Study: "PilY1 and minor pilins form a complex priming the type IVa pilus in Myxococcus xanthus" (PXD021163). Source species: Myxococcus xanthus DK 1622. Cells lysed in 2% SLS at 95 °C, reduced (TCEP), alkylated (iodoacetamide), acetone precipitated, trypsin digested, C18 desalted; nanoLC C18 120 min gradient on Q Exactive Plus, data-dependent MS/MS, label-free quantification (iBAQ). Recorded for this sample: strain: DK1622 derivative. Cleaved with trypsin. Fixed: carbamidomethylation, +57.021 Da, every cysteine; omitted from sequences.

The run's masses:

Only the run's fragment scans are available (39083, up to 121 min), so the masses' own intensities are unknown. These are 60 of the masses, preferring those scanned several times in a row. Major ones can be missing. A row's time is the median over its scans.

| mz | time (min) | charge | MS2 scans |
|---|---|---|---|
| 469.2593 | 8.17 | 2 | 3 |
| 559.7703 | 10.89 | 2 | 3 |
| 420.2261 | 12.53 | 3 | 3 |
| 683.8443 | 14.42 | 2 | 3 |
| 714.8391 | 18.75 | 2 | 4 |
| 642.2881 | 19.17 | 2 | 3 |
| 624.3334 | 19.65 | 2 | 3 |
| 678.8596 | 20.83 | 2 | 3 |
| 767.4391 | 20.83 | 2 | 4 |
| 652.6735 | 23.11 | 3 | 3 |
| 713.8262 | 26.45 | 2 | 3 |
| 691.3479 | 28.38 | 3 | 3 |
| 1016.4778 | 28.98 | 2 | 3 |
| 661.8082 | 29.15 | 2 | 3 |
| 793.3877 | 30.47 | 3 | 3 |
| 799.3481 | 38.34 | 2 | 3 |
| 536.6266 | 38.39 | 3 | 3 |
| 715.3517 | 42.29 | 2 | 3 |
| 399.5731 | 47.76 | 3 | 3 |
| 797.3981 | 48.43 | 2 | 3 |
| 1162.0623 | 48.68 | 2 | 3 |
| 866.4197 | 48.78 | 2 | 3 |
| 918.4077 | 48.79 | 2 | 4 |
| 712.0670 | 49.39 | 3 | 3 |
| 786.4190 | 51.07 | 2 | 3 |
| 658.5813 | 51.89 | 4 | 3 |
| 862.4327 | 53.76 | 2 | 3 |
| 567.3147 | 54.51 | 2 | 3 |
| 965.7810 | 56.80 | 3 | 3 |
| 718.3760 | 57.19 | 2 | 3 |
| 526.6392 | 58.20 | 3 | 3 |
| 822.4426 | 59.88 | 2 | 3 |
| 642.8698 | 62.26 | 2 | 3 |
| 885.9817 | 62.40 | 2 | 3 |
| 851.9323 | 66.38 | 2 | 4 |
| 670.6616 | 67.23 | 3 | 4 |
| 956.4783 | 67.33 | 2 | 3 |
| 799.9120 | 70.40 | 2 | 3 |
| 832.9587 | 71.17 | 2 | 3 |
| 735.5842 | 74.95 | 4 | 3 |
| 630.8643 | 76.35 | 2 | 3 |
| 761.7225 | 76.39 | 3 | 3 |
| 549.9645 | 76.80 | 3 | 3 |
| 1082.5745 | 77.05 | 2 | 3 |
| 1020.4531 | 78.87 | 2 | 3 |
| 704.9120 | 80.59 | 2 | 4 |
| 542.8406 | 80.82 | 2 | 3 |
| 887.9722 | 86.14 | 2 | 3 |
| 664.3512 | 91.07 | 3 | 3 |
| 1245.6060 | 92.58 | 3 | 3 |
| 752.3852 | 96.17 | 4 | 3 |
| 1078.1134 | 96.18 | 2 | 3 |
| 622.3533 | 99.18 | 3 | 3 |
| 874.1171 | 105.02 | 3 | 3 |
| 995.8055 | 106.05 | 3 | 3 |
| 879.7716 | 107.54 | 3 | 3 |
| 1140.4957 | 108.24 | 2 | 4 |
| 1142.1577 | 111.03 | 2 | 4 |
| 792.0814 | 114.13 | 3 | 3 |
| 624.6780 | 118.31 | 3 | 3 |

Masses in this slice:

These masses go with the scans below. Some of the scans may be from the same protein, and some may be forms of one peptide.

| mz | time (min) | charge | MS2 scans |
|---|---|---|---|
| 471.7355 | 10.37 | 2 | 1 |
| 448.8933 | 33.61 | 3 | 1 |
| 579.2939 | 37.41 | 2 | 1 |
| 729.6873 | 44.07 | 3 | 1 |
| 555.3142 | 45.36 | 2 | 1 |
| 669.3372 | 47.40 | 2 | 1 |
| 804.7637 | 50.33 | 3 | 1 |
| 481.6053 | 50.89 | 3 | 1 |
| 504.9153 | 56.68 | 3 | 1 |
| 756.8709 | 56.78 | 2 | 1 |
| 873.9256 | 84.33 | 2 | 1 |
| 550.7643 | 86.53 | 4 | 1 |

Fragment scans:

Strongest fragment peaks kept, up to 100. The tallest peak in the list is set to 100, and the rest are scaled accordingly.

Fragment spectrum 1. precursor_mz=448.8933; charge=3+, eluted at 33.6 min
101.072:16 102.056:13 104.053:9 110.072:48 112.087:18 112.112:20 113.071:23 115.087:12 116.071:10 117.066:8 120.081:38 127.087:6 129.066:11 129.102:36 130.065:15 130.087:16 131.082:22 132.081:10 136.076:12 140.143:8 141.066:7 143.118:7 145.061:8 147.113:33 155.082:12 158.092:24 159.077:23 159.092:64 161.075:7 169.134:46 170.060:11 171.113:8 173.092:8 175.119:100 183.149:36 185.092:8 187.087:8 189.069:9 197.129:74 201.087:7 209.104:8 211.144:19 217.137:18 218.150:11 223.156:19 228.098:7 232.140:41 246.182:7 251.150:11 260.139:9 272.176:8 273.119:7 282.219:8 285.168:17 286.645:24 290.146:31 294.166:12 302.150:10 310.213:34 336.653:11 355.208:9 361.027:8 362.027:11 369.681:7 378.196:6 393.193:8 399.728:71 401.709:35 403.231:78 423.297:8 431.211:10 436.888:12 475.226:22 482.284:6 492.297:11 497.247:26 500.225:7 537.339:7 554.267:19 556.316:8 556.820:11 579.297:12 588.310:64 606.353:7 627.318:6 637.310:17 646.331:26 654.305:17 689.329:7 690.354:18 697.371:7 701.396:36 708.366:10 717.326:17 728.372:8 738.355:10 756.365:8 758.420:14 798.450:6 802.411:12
Possible identities:
1. GARPN(+0.98)GTTWLDR	secure, 98%
Source protein: Peptidase, M16B family member (MXAN_7497, Q1CVH3)
Identified fragments: y1 (175.12), y3 (403.23), imm W (159.09), y2 (290.15), b5 (497.25), y4-NH3²⁺ (286.65), y1-NH3 (158.09), b6 (554.27), y5 (690.35), imm R-NH3 (112.09), b7-H2O (637.31), b3 (285.17), a2 (101.07), b2 (129.07), b8-H2O (738.36), a8 (728.37), b8 (756.37), y2-NH3 (273.12), b8-H2O²⁺ (369.68)

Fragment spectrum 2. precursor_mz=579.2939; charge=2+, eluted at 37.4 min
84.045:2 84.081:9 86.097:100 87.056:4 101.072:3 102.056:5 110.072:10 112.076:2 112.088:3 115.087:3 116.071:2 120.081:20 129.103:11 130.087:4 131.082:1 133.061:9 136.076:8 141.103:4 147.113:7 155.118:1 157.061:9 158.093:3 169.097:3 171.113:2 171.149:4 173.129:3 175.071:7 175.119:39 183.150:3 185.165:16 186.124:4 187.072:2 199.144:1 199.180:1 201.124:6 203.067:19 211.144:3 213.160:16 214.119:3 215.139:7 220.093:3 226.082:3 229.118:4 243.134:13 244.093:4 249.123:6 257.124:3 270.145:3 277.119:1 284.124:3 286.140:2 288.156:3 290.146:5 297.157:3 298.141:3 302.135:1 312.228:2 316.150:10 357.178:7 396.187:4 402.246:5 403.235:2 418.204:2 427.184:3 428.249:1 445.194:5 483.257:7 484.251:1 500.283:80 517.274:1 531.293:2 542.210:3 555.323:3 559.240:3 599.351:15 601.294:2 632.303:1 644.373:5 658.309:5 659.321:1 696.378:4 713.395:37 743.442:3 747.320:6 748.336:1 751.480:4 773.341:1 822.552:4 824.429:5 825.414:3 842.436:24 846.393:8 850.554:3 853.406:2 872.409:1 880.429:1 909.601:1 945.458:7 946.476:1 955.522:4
Possible identities:
1. SDLENVPIDR	secure, 99%
Source protein: Peptidase, M16B family member (MXAN_7497, Q1CVH3)
Identified fragments: imm L/I (86.10), y4 (500.28), y1 (175.12), y6 (713.40), y7 (842.44), b2 (203.07), y5 (599.35), internal-LE (243.13), b3 (316.15), y4-NH3 (483.26), internal-LEN (357.18), internal-LE-CO (215.14), a2 (175.07), internal-DL-CO (201.12), b6 (658.31), imm E (102.06), b4 (445.19), y2 (290.15), y7-H2O (824.43), internal-NV-CO (186.12), internal-EN (244.09), imm N (87.06), internal-DL (229.12), y8 (955.52), b3-H2O (298.14), internal-NV (214.12), b4-H2O (427.18), internal-PI-CO (183.15), internal-EN-H2O (226.08), b5-NH3 (542.21), y7-NH3 (825.41), b5 (559.24), y1-NH3 (158.09), imm R-NH3 (112.09), a3 (288.16), internal-PI (211.14), imm E-H2O (84.05), y3 (403.24)
Likely interfering peptide: VLVVDDDAGVR, charge 2, m/z 579.31; its peaks: b2 (213.16), b3 (312.23), y4 (402.25), y5 (517.27), y6 (632.30), y8 (846.39), y9 (945.46)

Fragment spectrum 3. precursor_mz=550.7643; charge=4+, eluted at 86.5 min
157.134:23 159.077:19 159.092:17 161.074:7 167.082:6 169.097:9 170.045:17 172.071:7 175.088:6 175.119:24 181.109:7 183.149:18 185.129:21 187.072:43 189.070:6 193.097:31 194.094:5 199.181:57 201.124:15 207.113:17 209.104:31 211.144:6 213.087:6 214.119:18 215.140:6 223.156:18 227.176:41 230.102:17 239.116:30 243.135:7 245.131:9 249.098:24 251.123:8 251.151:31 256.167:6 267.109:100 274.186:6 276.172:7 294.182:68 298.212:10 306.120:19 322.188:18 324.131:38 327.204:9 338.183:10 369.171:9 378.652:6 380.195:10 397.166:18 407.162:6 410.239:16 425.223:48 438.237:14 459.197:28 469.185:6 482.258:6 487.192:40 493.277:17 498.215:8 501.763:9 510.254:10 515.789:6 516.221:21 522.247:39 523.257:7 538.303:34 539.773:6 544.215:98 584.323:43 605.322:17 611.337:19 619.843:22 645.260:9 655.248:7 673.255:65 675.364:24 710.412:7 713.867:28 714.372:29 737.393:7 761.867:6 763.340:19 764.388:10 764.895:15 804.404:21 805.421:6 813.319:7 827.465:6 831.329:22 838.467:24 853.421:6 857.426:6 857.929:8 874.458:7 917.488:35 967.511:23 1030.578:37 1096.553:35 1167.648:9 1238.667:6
Possible identities:
1. HEGYGETGMAHLLEHLMFK	secure, 99%
Source protein: Peptidase, M16B family member (MXAN_7497, Q1CVH3)
Identified fragments: b2 (267.11), b5 (544.22), y2 (294.18), b6 (673.26), y3 (425.22), internal-EG (187.07), y9²⁺ (584.32), b4 (487.19), b3 (324.13), y8 (1030.58), y7 (917.49), y4 (538.30), internal-AH (209.10), internal-HL (251.15), a2 (239.12), y12²⁺ M+1 (714.37), a4 (459.20), y12²⁺ (713.87), b2-H2O (249.10), y5 (675.36), b8 (831.33), y10²⁺ (619.84), a5 (516.22), y6 (804.40), y10-NH3²⁺ (611.34), b3-H2O (306.12), internal-TG (159.08), b14²⁺ (763.34), internal-HL-CO (223.16), internal-GMAH (397.17), internal-AHL (322.19), internal-HLLE (493.28), y13²⁺ M+1 (764.90), y13²⁺ (764.39), y5²⁺ (338.18), internal-LEH (380.20), internal-LM (245.13), y9 (1167.65), a6 (645.26), y15²⁺ M+1 (857.93), internal-LE (243.14), y2-H2O (276.17), internal-GM-CO (161.07), b6-H2O (655.25), b8-H2O (813.32), internal-AH-CO (181.11), y8²⁺ (515.79), internal-GM (189.07), b7-H2O²⁺ (378.65), b8-H2O²⁺ (407.16), y15²⁺ (857.43), y10 (1238.67), internal-LE-CO (215.14), b4-H2O (469.19)
Likely interfering peptide: LLAAAIEEGAVHLWR, charge 3, m/z 550.31; its peaks: y1 (175.12), b2 (227.18), b3 (298.21), y5 (710.41), y7 (838.47), y8 (967.51), y9 (1096.55)

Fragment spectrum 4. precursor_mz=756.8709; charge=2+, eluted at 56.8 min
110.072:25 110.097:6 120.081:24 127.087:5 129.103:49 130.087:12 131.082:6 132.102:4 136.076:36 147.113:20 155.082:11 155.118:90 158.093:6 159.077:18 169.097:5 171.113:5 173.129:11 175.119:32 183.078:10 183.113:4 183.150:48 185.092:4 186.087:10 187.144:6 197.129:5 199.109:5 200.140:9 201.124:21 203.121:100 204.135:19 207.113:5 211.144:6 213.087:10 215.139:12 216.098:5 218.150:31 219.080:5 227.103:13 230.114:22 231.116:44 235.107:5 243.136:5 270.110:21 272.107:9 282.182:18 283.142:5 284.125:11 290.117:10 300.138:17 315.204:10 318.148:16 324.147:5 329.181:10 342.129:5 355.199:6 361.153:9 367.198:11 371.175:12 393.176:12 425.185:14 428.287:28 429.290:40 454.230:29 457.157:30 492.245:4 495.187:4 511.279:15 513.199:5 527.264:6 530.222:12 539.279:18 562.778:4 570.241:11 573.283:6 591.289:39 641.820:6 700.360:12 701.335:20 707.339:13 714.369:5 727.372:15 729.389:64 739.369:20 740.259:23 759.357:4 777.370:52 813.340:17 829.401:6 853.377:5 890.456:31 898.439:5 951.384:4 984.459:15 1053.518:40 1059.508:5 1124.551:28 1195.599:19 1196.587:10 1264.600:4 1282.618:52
Possible identities:
1. VMSAAYIWHSYGK	secure, 99%
Source protein: Peptidase, M16B family member (MXAN_7497, Q1CVH3)
Identified fragments: a2 (203.12), y6 (777.37), y11 (1282.62), y1-H2O (129.10), b2 (231.12), y8 (1053.52), y5 (591.29), imm Y (136.08), y7 (890.46), y4 (454.23), y9 (1124.55), imm H (110.07), internal-SAA (230.11), y1 (147.11), y2 (204.14), y10 (1195.60), b3-H2O (300.14), b3 (318.15), y12²⁺ (707.34), y1-NH3 (130.09), internal-SAAY (393.18), b4-H2O (371.18), y3 (367.20), internal-MSA (290.12), internal-MSAA (361.15), internal-MSA-H2O (272.11), y11²⁺ (641.82), y5-H2O (573.28), y8²⁺ (527.26), b9 (1059.51), y6-H2O (759.36), y9²⁺ (562.78), y11-H2O (1264.60)

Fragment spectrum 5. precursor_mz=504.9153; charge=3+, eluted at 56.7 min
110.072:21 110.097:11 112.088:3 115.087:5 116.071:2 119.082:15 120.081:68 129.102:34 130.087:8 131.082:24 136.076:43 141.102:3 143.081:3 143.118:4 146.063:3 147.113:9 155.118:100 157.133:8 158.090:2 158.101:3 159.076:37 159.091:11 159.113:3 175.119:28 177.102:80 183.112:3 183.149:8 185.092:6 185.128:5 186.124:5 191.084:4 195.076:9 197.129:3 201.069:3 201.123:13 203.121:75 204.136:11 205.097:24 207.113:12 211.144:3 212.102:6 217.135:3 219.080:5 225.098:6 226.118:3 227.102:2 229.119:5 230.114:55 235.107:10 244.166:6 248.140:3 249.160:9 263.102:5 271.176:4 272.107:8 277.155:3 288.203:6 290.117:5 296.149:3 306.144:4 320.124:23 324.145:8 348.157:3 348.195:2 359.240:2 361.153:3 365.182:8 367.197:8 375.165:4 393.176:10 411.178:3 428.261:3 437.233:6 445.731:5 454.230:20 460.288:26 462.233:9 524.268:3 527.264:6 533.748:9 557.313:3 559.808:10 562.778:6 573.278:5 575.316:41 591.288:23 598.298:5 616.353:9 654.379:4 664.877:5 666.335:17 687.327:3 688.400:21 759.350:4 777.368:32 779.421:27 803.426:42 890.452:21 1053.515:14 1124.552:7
Same neutral mass as scan 4, at another charge and at about the same time. Shared peaks include that scan's y4, y5, y6, y7, y8, y8²⁺, y9 and y9²⁺.
Possible identities:
1. VMSAAYIWHSYGK	secure, 99%
Source protein: Peptidase, M16B family member (MXAN_7497, Q1CVH3)
Identified fragments: a2 (203.12), internal-SAA (230.11), imm Y (136.08), y1-H2O (129.10), y6 (777.37), y5 (591.29), imm H (110.07), y7 (890.45), y4 (454.23), y8 (1053.52), y2 (204.14), imm W (159.09), internal-SAAY (393.18), y1 (147.11), y1-NH3 (130.09), internal-MSA-H2O (272.11), y3 (367.20), y9 (1124.55), internal-SAA-H2O (212.10), y8²⁺ (527.26), internal-IWH (437.23), y9²⁺ (562.78), internal-MSA (290.12), y7²⁺ (445.73), y2-H2O (186.12), y10²⁺ (598.30), y5-H2O (573.28), internal-AAY (306.14), y6-H2O (759.35), internal-WHS (411.18), internal-MSAA (361.15), y5²⁺ (296.15), internal-AYI (348.20)
Likely interfering peptide: GFDLDTAIR, charge 2, m/z 504.26; its peaks: y1 (175.12), b2 (205.10), y2 (288.20), b3 (320.12), y3 (359.24), y4 (460.29), y5 (575.32), y6 (688.40), y7 (803.43)

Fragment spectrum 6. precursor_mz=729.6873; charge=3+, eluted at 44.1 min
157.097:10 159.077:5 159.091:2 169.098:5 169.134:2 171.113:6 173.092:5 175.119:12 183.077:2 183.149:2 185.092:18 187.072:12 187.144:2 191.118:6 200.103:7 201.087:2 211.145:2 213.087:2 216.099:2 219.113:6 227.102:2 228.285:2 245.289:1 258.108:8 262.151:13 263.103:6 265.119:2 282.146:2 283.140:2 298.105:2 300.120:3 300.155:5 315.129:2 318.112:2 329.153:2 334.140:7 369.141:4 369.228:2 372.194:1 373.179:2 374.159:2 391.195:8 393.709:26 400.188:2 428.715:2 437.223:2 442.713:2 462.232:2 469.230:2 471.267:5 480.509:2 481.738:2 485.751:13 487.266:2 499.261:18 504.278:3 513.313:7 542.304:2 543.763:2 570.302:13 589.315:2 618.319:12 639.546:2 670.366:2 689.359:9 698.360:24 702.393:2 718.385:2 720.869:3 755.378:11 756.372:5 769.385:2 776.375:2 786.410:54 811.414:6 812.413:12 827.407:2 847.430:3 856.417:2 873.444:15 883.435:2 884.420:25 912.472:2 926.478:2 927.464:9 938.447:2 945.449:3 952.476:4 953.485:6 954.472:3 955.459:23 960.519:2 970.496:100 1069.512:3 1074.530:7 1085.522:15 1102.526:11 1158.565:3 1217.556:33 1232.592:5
Possible identities:
1. GRDAVAQGEAFDPSPANIESR	secure, 99%
Source protein: Peptidase, M16B family member (MXAN_7497, Q1CVH3)
Identified fragments: y9 (970.50), y7 (786.41), b12 (1217.56), y7²⁺ (393.71), b9 (884.42), b7 (698.36), b10 (955.46), internal-PS (185.09), b5 (499.26), y10 (1085.52), y8 (873.44), y9²⁺ (485.75), b6 (570.30), y2 (262.15), y5 (618.32), internal-DA (187.07), y1 (175.12), b11 (1102.53), b8 (755.38), internal-PS-CO (157.10), a10 (927.46), y6 (689.36), y3 (391.20), internal-GEA (258.11), a11 (1074.53), internal-AFD (334.14), internal-AQ (200.10), internal-AV (171.11), internal-AF (219.11), internal-FD (263.10), internal-AF-CO (191.12), a5 (471.27), internal-EA-CO (173.09), internal-DA-CO (159.08), internal-PA (169.10), y11 (1232.59), y9-H2O (952.48), internal-DPS (300.12), y4 (504.28), y8²⁺ (437.22), b9²⁺ (442.71), internal-PAN (283.14), y8-NH3 (856.42), y8-NH3²⁺ (428.72), internal-DP (213.09), internal-EA (201.09), a6 (542.30), internal-EA-H2O (183.08), b3 (329.15), internal-PSP (282.15), internal-QGE (315.13), b10-H2O²⁺ (469.23), y7-NH3 (769.39), a7 (670.37), y3-H2O (373.18)

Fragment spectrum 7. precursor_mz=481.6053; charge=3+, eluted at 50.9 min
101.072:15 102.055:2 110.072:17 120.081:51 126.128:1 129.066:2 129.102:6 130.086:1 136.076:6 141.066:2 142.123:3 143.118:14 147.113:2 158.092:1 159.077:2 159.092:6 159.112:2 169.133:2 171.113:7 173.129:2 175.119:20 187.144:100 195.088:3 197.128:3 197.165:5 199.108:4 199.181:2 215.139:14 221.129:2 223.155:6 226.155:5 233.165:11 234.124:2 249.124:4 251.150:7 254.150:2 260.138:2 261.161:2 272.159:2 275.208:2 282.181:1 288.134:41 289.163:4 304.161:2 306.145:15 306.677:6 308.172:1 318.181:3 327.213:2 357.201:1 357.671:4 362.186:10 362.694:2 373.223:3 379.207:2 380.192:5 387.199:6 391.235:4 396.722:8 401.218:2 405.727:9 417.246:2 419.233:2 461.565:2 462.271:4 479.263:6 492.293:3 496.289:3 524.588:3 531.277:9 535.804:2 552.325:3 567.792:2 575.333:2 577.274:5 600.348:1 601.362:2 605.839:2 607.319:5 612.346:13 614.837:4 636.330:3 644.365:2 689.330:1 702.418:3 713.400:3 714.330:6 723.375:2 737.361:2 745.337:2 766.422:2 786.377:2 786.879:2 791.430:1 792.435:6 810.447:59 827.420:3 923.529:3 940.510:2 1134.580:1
Possible identities:
1. TLGTFIPTPKPDR	secure, 99%
Source protein: Peptidase, M16B family member (MXAN_7497, Q1CVH3)
Identified fragments: a2 (187.14), y7 (810.45), imm F (120.08), internal-GTF-H2O (288.13), y1 (175.12), internal-GTF (306.15), internal-LG-CO (143.12), b2 (215.14), y5 (612.35), internal-FI-CO (233.17), y7²⁺ (405.73), y7-H2O²⁺ (396.72), internal-LG (171.11), y7-H2O (792.44), y5²⁺ (306.68), y3 (387.20), internal-PK (226.16), internal-TF (249.12), y11²⁺ (614.84), internal-PT (199.11), y8²⁺ (462.27), y6 (713.40), b2-H2O (197.13), y8 (923.53), internal-TF-CO (221.13), internal-FI (261.16), b3 (272.16), b3-H2O (254.15), internal-GT (159.08), internal-GT-H2O (141.07), y11-H2O²⁺ (605.84), y9²⁺ (535.80), y1-NH3 (158.09), y6²⁺ (357.20)
Likely interfering peptide: HIEVQILGDQHGHLIHCLER, charge 5, m/z 481.65; its peaks: b2 (251.15), y2 (304.16), b3 (380.19), y3 (417.25), b4 (479.26), y4 (577.27), b5 (607.32), y6 (827.42), y7 (940.51), y9 (1134.58)

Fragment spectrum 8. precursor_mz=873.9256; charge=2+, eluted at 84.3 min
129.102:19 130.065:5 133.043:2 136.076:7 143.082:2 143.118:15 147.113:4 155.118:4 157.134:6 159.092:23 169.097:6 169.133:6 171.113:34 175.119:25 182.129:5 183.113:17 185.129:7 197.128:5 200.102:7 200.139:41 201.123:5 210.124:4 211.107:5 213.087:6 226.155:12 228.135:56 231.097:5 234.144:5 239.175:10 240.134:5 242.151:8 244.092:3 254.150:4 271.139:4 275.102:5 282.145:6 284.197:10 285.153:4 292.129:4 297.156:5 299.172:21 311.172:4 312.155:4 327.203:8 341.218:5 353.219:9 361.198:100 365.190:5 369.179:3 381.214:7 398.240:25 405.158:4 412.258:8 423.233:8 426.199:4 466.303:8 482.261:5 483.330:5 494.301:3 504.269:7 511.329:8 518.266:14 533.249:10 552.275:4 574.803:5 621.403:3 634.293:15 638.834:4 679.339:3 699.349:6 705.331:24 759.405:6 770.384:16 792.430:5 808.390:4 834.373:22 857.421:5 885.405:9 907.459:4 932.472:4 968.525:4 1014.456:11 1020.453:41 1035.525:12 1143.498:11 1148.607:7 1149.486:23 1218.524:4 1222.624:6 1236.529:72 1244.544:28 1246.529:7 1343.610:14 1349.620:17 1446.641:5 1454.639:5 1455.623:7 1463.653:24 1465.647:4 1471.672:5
Possible identities:
1. VAINLSEWEATGDWR	secure, 99%
Source protein: Peptidase, M16B family member (MXAN_7497, Q1CVH3)
Identified fragments: y2 (361.20), y10 (1236.53), internal-IN (228.14), y8 (1020.45), internal-IN-CO (200.14), b2 (171.11), y1 (175.12), b4 (398.24), y6 (705.33), y12 (1463.65), imm W (159.09), y9 (1149.49), y7 (834.37), internal-AIN (299.17), y11 (1349.62), internal-LS-H2O (183.11), a2 (143.12), y5 (634.29), b3 (284.20), y4 (533.25), b5 (511.33), internal-AINL (412.26), b4-NH3 (381.21), internal-AI (185.13), internal-AI-CO (157.13), internal-INL (341.22), a5 (483.33), internal-LS (201.12), y12-NH3 (1446.64), y10-H2O (1218.52), b5-NH3 (494.30)

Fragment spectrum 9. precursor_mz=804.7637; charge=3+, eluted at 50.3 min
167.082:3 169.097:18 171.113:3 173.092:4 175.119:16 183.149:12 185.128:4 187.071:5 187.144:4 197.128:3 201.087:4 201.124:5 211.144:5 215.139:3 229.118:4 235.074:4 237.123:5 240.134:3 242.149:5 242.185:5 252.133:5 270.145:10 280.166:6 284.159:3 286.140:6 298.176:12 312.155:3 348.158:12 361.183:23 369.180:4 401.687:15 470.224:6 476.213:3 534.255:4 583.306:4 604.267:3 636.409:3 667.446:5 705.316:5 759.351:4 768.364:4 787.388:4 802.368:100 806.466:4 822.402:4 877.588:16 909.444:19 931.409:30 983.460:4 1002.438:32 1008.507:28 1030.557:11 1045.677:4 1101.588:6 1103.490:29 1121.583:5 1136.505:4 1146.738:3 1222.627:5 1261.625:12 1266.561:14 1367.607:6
Possible identities:
1. LKKPSLPLPATYTAEPTQDGER	secure, 99%
Source protein: Peptidase, M16B family member (MXAN_7497, Q1CVH3)
Identified fragments: y7 (802.37), y9 (1002.44), y8 (931.41), y10 (1103.49), y3 (361.18), internal-PA (169.10), y1 (175.12), b8 (877.59), y7²⁺ (401.69), y11 (1266.56), internal-LP-CO (183.15), internal-PSL (298.18), internal-PAT (270.15), y12 (1367.61), internal-PSL-H2O (280.17), internal-GE (187.07), y6 (705.32), b2 (242.19), internal-SL (201.12), internal-PAT-H2O (252.13), internal-LP (211.14), b6 (667.45), b10 (1045.68), internal-AT (173.09), internal-PATYT (534.26), y14-H2O²⁺ (759.35), internal-AE (201.09), b11 (1146.74), y4 (476.21), y5 (604.27)

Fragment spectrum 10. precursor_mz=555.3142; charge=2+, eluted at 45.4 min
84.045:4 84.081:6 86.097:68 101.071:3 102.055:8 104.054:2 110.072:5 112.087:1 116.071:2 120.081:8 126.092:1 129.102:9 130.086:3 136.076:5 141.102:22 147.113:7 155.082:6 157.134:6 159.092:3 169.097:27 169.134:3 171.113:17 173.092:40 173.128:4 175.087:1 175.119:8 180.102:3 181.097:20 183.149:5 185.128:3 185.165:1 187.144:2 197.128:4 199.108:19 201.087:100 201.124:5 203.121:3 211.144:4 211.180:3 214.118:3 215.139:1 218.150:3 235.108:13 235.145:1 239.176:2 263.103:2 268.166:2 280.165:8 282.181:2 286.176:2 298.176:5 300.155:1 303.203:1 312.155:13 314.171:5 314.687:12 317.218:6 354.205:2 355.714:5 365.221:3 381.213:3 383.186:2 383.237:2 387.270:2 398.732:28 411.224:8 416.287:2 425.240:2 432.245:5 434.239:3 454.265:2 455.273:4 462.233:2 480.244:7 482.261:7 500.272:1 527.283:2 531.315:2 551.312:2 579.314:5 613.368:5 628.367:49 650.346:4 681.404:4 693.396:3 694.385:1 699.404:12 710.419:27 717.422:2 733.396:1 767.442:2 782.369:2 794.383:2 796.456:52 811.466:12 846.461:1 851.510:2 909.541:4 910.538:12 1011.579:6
Possible identities:
1. AELPAPVDVAK	secure, 99%
Source protein: Peptidase, M16B family member (MXAN_7497, Q1CVH3)
Identified fragments: b2 (201.09), imm L/I (86.10), y8 (796.46), y6 (628.37), a2 (173.09), y8²⁺ (398.73), internal-PA (169.10), internal-PA-CO (141.10), internal-VA (171.11), internal-PVD (312.16), y6²⁺ (314.69), y7 (699.40), y1-H2O (129.10), b4 (411.22), imm E (102.06), b5 (482.26), y1 (147.11), internal-PAPVD (480.24), imm K-NH3 (84.08), y3 (317.22), y4 (432.25), b3 (314.17), y2-NH3 (201.12), b6 (579.31), internal-LP-CO (183.15), internal-LP (211.14), y9 (909.54), internal-PV (197.13), imm E-H2O (84.05), y9²⁺ (455.27), internal-PV-CO (169.13), y2 (218.15), internal-PAPV (365.22), y1-NH3 (130.09), a3 (286.18), internal-LPA (282.18), internal-APV (268.17), y5 (531.32), a5 (454.27)

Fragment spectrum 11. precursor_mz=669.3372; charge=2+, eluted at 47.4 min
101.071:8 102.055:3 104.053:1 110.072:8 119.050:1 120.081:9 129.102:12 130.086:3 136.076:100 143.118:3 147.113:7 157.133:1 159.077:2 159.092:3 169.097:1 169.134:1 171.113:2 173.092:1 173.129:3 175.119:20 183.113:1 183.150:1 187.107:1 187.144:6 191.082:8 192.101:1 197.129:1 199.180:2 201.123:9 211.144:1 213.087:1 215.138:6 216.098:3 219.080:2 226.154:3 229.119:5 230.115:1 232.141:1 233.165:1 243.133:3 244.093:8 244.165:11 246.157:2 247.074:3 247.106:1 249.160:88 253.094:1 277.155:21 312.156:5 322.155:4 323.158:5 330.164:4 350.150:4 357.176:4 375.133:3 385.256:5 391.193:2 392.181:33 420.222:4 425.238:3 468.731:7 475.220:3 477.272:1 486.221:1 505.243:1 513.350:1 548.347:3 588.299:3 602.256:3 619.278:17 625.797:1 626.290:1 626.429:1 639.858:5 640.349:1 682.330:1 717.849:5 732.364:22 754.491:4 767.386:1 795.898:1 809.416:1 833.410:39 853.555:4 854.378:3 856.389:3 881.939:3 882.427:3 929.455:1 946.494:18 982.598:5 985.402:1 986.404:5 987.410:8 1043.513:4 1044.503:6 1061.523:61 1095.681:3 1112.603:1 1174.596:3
Possible identities:
1. YIDLTINNSER	secure, 99%
Source protein: Peptidase, M16B family member (MXAN_7497, Q1CVH3)
Identified fragments: imm Y (136.08), a2 (249.16), y9 (1061.52), y7 (833.41), b3 (392.18), y6 (732.36), b2 (277.16), y1 (175.12), y8 (946.49), y5 (619.28), internal-ID-CO (201.12), internal-LT-CO (187.14), internal-LT (215.14), y9-NH3 (1044.50), internal-DLT-H2O (312.16), internal-ID (229.12), y9-H2O (1043.51), internal-DLT (330.16), b5-H2O (588.30), y5-NH3 (602.26), imm E (102.06), y10 (1174.60), y3 (391.19), internal-LT-H2O (197.13)
Likely interfering peptide: NEIEVQLKPLR, charge 2, m/z 669.89; its peaks: b2 (244.09), b3 (357.18), y3 (385.26), b4 (486.22), y4 (513.35), y6 (754.49), y7 (853.56), y8 (982.60), y9 (1095.68)

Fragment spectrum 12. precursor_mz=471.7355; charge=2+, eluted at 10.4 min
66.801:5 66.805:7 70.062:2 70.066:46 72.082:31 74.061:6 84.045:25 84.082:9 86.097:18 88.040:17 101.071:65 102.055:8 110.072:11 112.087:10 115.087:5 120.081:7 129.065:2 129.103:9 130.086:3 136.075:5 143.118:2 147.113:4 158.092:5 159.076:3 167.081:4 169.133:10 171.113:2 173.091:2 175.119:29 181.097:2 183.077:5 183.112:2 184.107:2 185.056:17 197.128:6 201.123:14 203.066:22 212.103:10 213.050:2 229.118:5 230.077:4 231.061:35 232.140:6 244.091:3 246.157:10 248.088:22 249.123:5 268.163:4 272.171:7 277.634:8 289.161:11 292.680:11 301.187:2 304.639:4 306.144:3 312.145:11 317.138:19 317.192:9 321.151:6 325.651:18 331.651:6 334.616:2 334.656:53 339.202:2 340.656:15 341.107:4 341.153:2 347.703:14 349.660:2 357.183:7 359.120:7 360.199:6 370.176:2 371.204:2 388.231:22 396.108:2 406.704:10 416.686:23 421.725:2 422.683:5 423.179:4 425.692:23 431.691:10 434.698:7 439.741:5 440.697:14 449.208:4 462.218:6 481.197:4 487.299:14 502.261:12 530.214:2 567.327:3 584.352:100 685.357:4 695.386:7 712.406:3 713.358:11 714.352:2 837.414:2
Possible identities:
1. DDQPVAAAR	secure, 99%
Source protein: Peptidase, M16B family member (MXAN_7497, Q1CVH3)
Identified fragments: y6 (584.35), imm Q (101.07), imm P (70.07), b2 (231.06), imm V (72.08), y1 (175.12), imm Q-NH3 (84.05), a2 (203.07), y4 (388.23), a1 (88.04), y5 (487.30), y6²⁺ (292.68), y2 (246.16), imm R-NH3 (112.09), y3 (317.19), b3 (359.12), y7-NH3 (695.39), y1-NH3 (158.09), internal-PVA (268.16), b3-H2O (341.11), y6-NH3 (567.33), y7 (712.41), internal-PVAA (339.20), b2-H2O (213.05), y4-NH3 (371.20)

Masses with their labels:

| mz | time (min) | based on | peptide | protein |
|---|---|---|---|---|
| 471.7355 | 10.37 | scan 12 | DDQPVAAAR | Peptidase, M16B family member (Q1CVH3) |
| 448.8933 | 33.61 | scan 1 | GARPN(+0.98)GTTWLDR | Peptidase, M16B family member (Q1CVH3) |
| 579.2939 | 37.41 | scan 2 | SDLENVPIDR | Peptidase, M16B family member (Q1CVH3) |
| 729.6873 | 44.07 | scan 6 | GRDAVAQGEAFDPSPANIESR | Peptidase, M16B family member (Q1CVH3) |
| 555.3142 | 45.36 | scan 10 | AELPAPVDVAK | Peptidase, M16B family member (Q1CVH3) |
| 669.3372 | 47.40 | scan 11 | YIDLTINNSER | Peptidase, M16B family member (Q1CVH3) |
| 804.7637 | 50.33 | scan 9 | LKKPSLPLPATYTAEPTQDGER | Peptidase, M16B family member (Q1CVH3) |
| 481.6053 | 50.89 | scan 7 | TLGTFIPTPKPDR | Peptidase, M16B family member (Q1CVH3) |
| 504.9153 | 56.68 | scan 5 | VMSAAYIWHSYGK | Peptidase, M16B family member (Q1CVH3) |
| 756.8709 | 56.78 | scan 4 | VMSAAYIWHSYGK | Peptidase, M16B family member (Q1CVH3) |
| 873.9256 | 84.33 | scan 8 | VAINLSEWEATGDWR | Peptidase, M16B family member (Q1CVH3) |
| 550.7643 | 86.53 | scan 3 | HEGYGETGMAHLLEHLMFK | Peptidase, M16B family member (Q1CVH3) |

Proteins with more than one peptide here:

- Scans 1, 2, 3, 4, 5, 6, 7, 8, 9, 10, 11 and 12: 11 peptides of Peptidase, M16B family member (MXAN_7497, Q1CVH3). These scans cover residues 102-120, 136-147, 208-220, 227-236, 274-295, 374-382, 412-437, 468-491 and 498-518 of its 953 residues.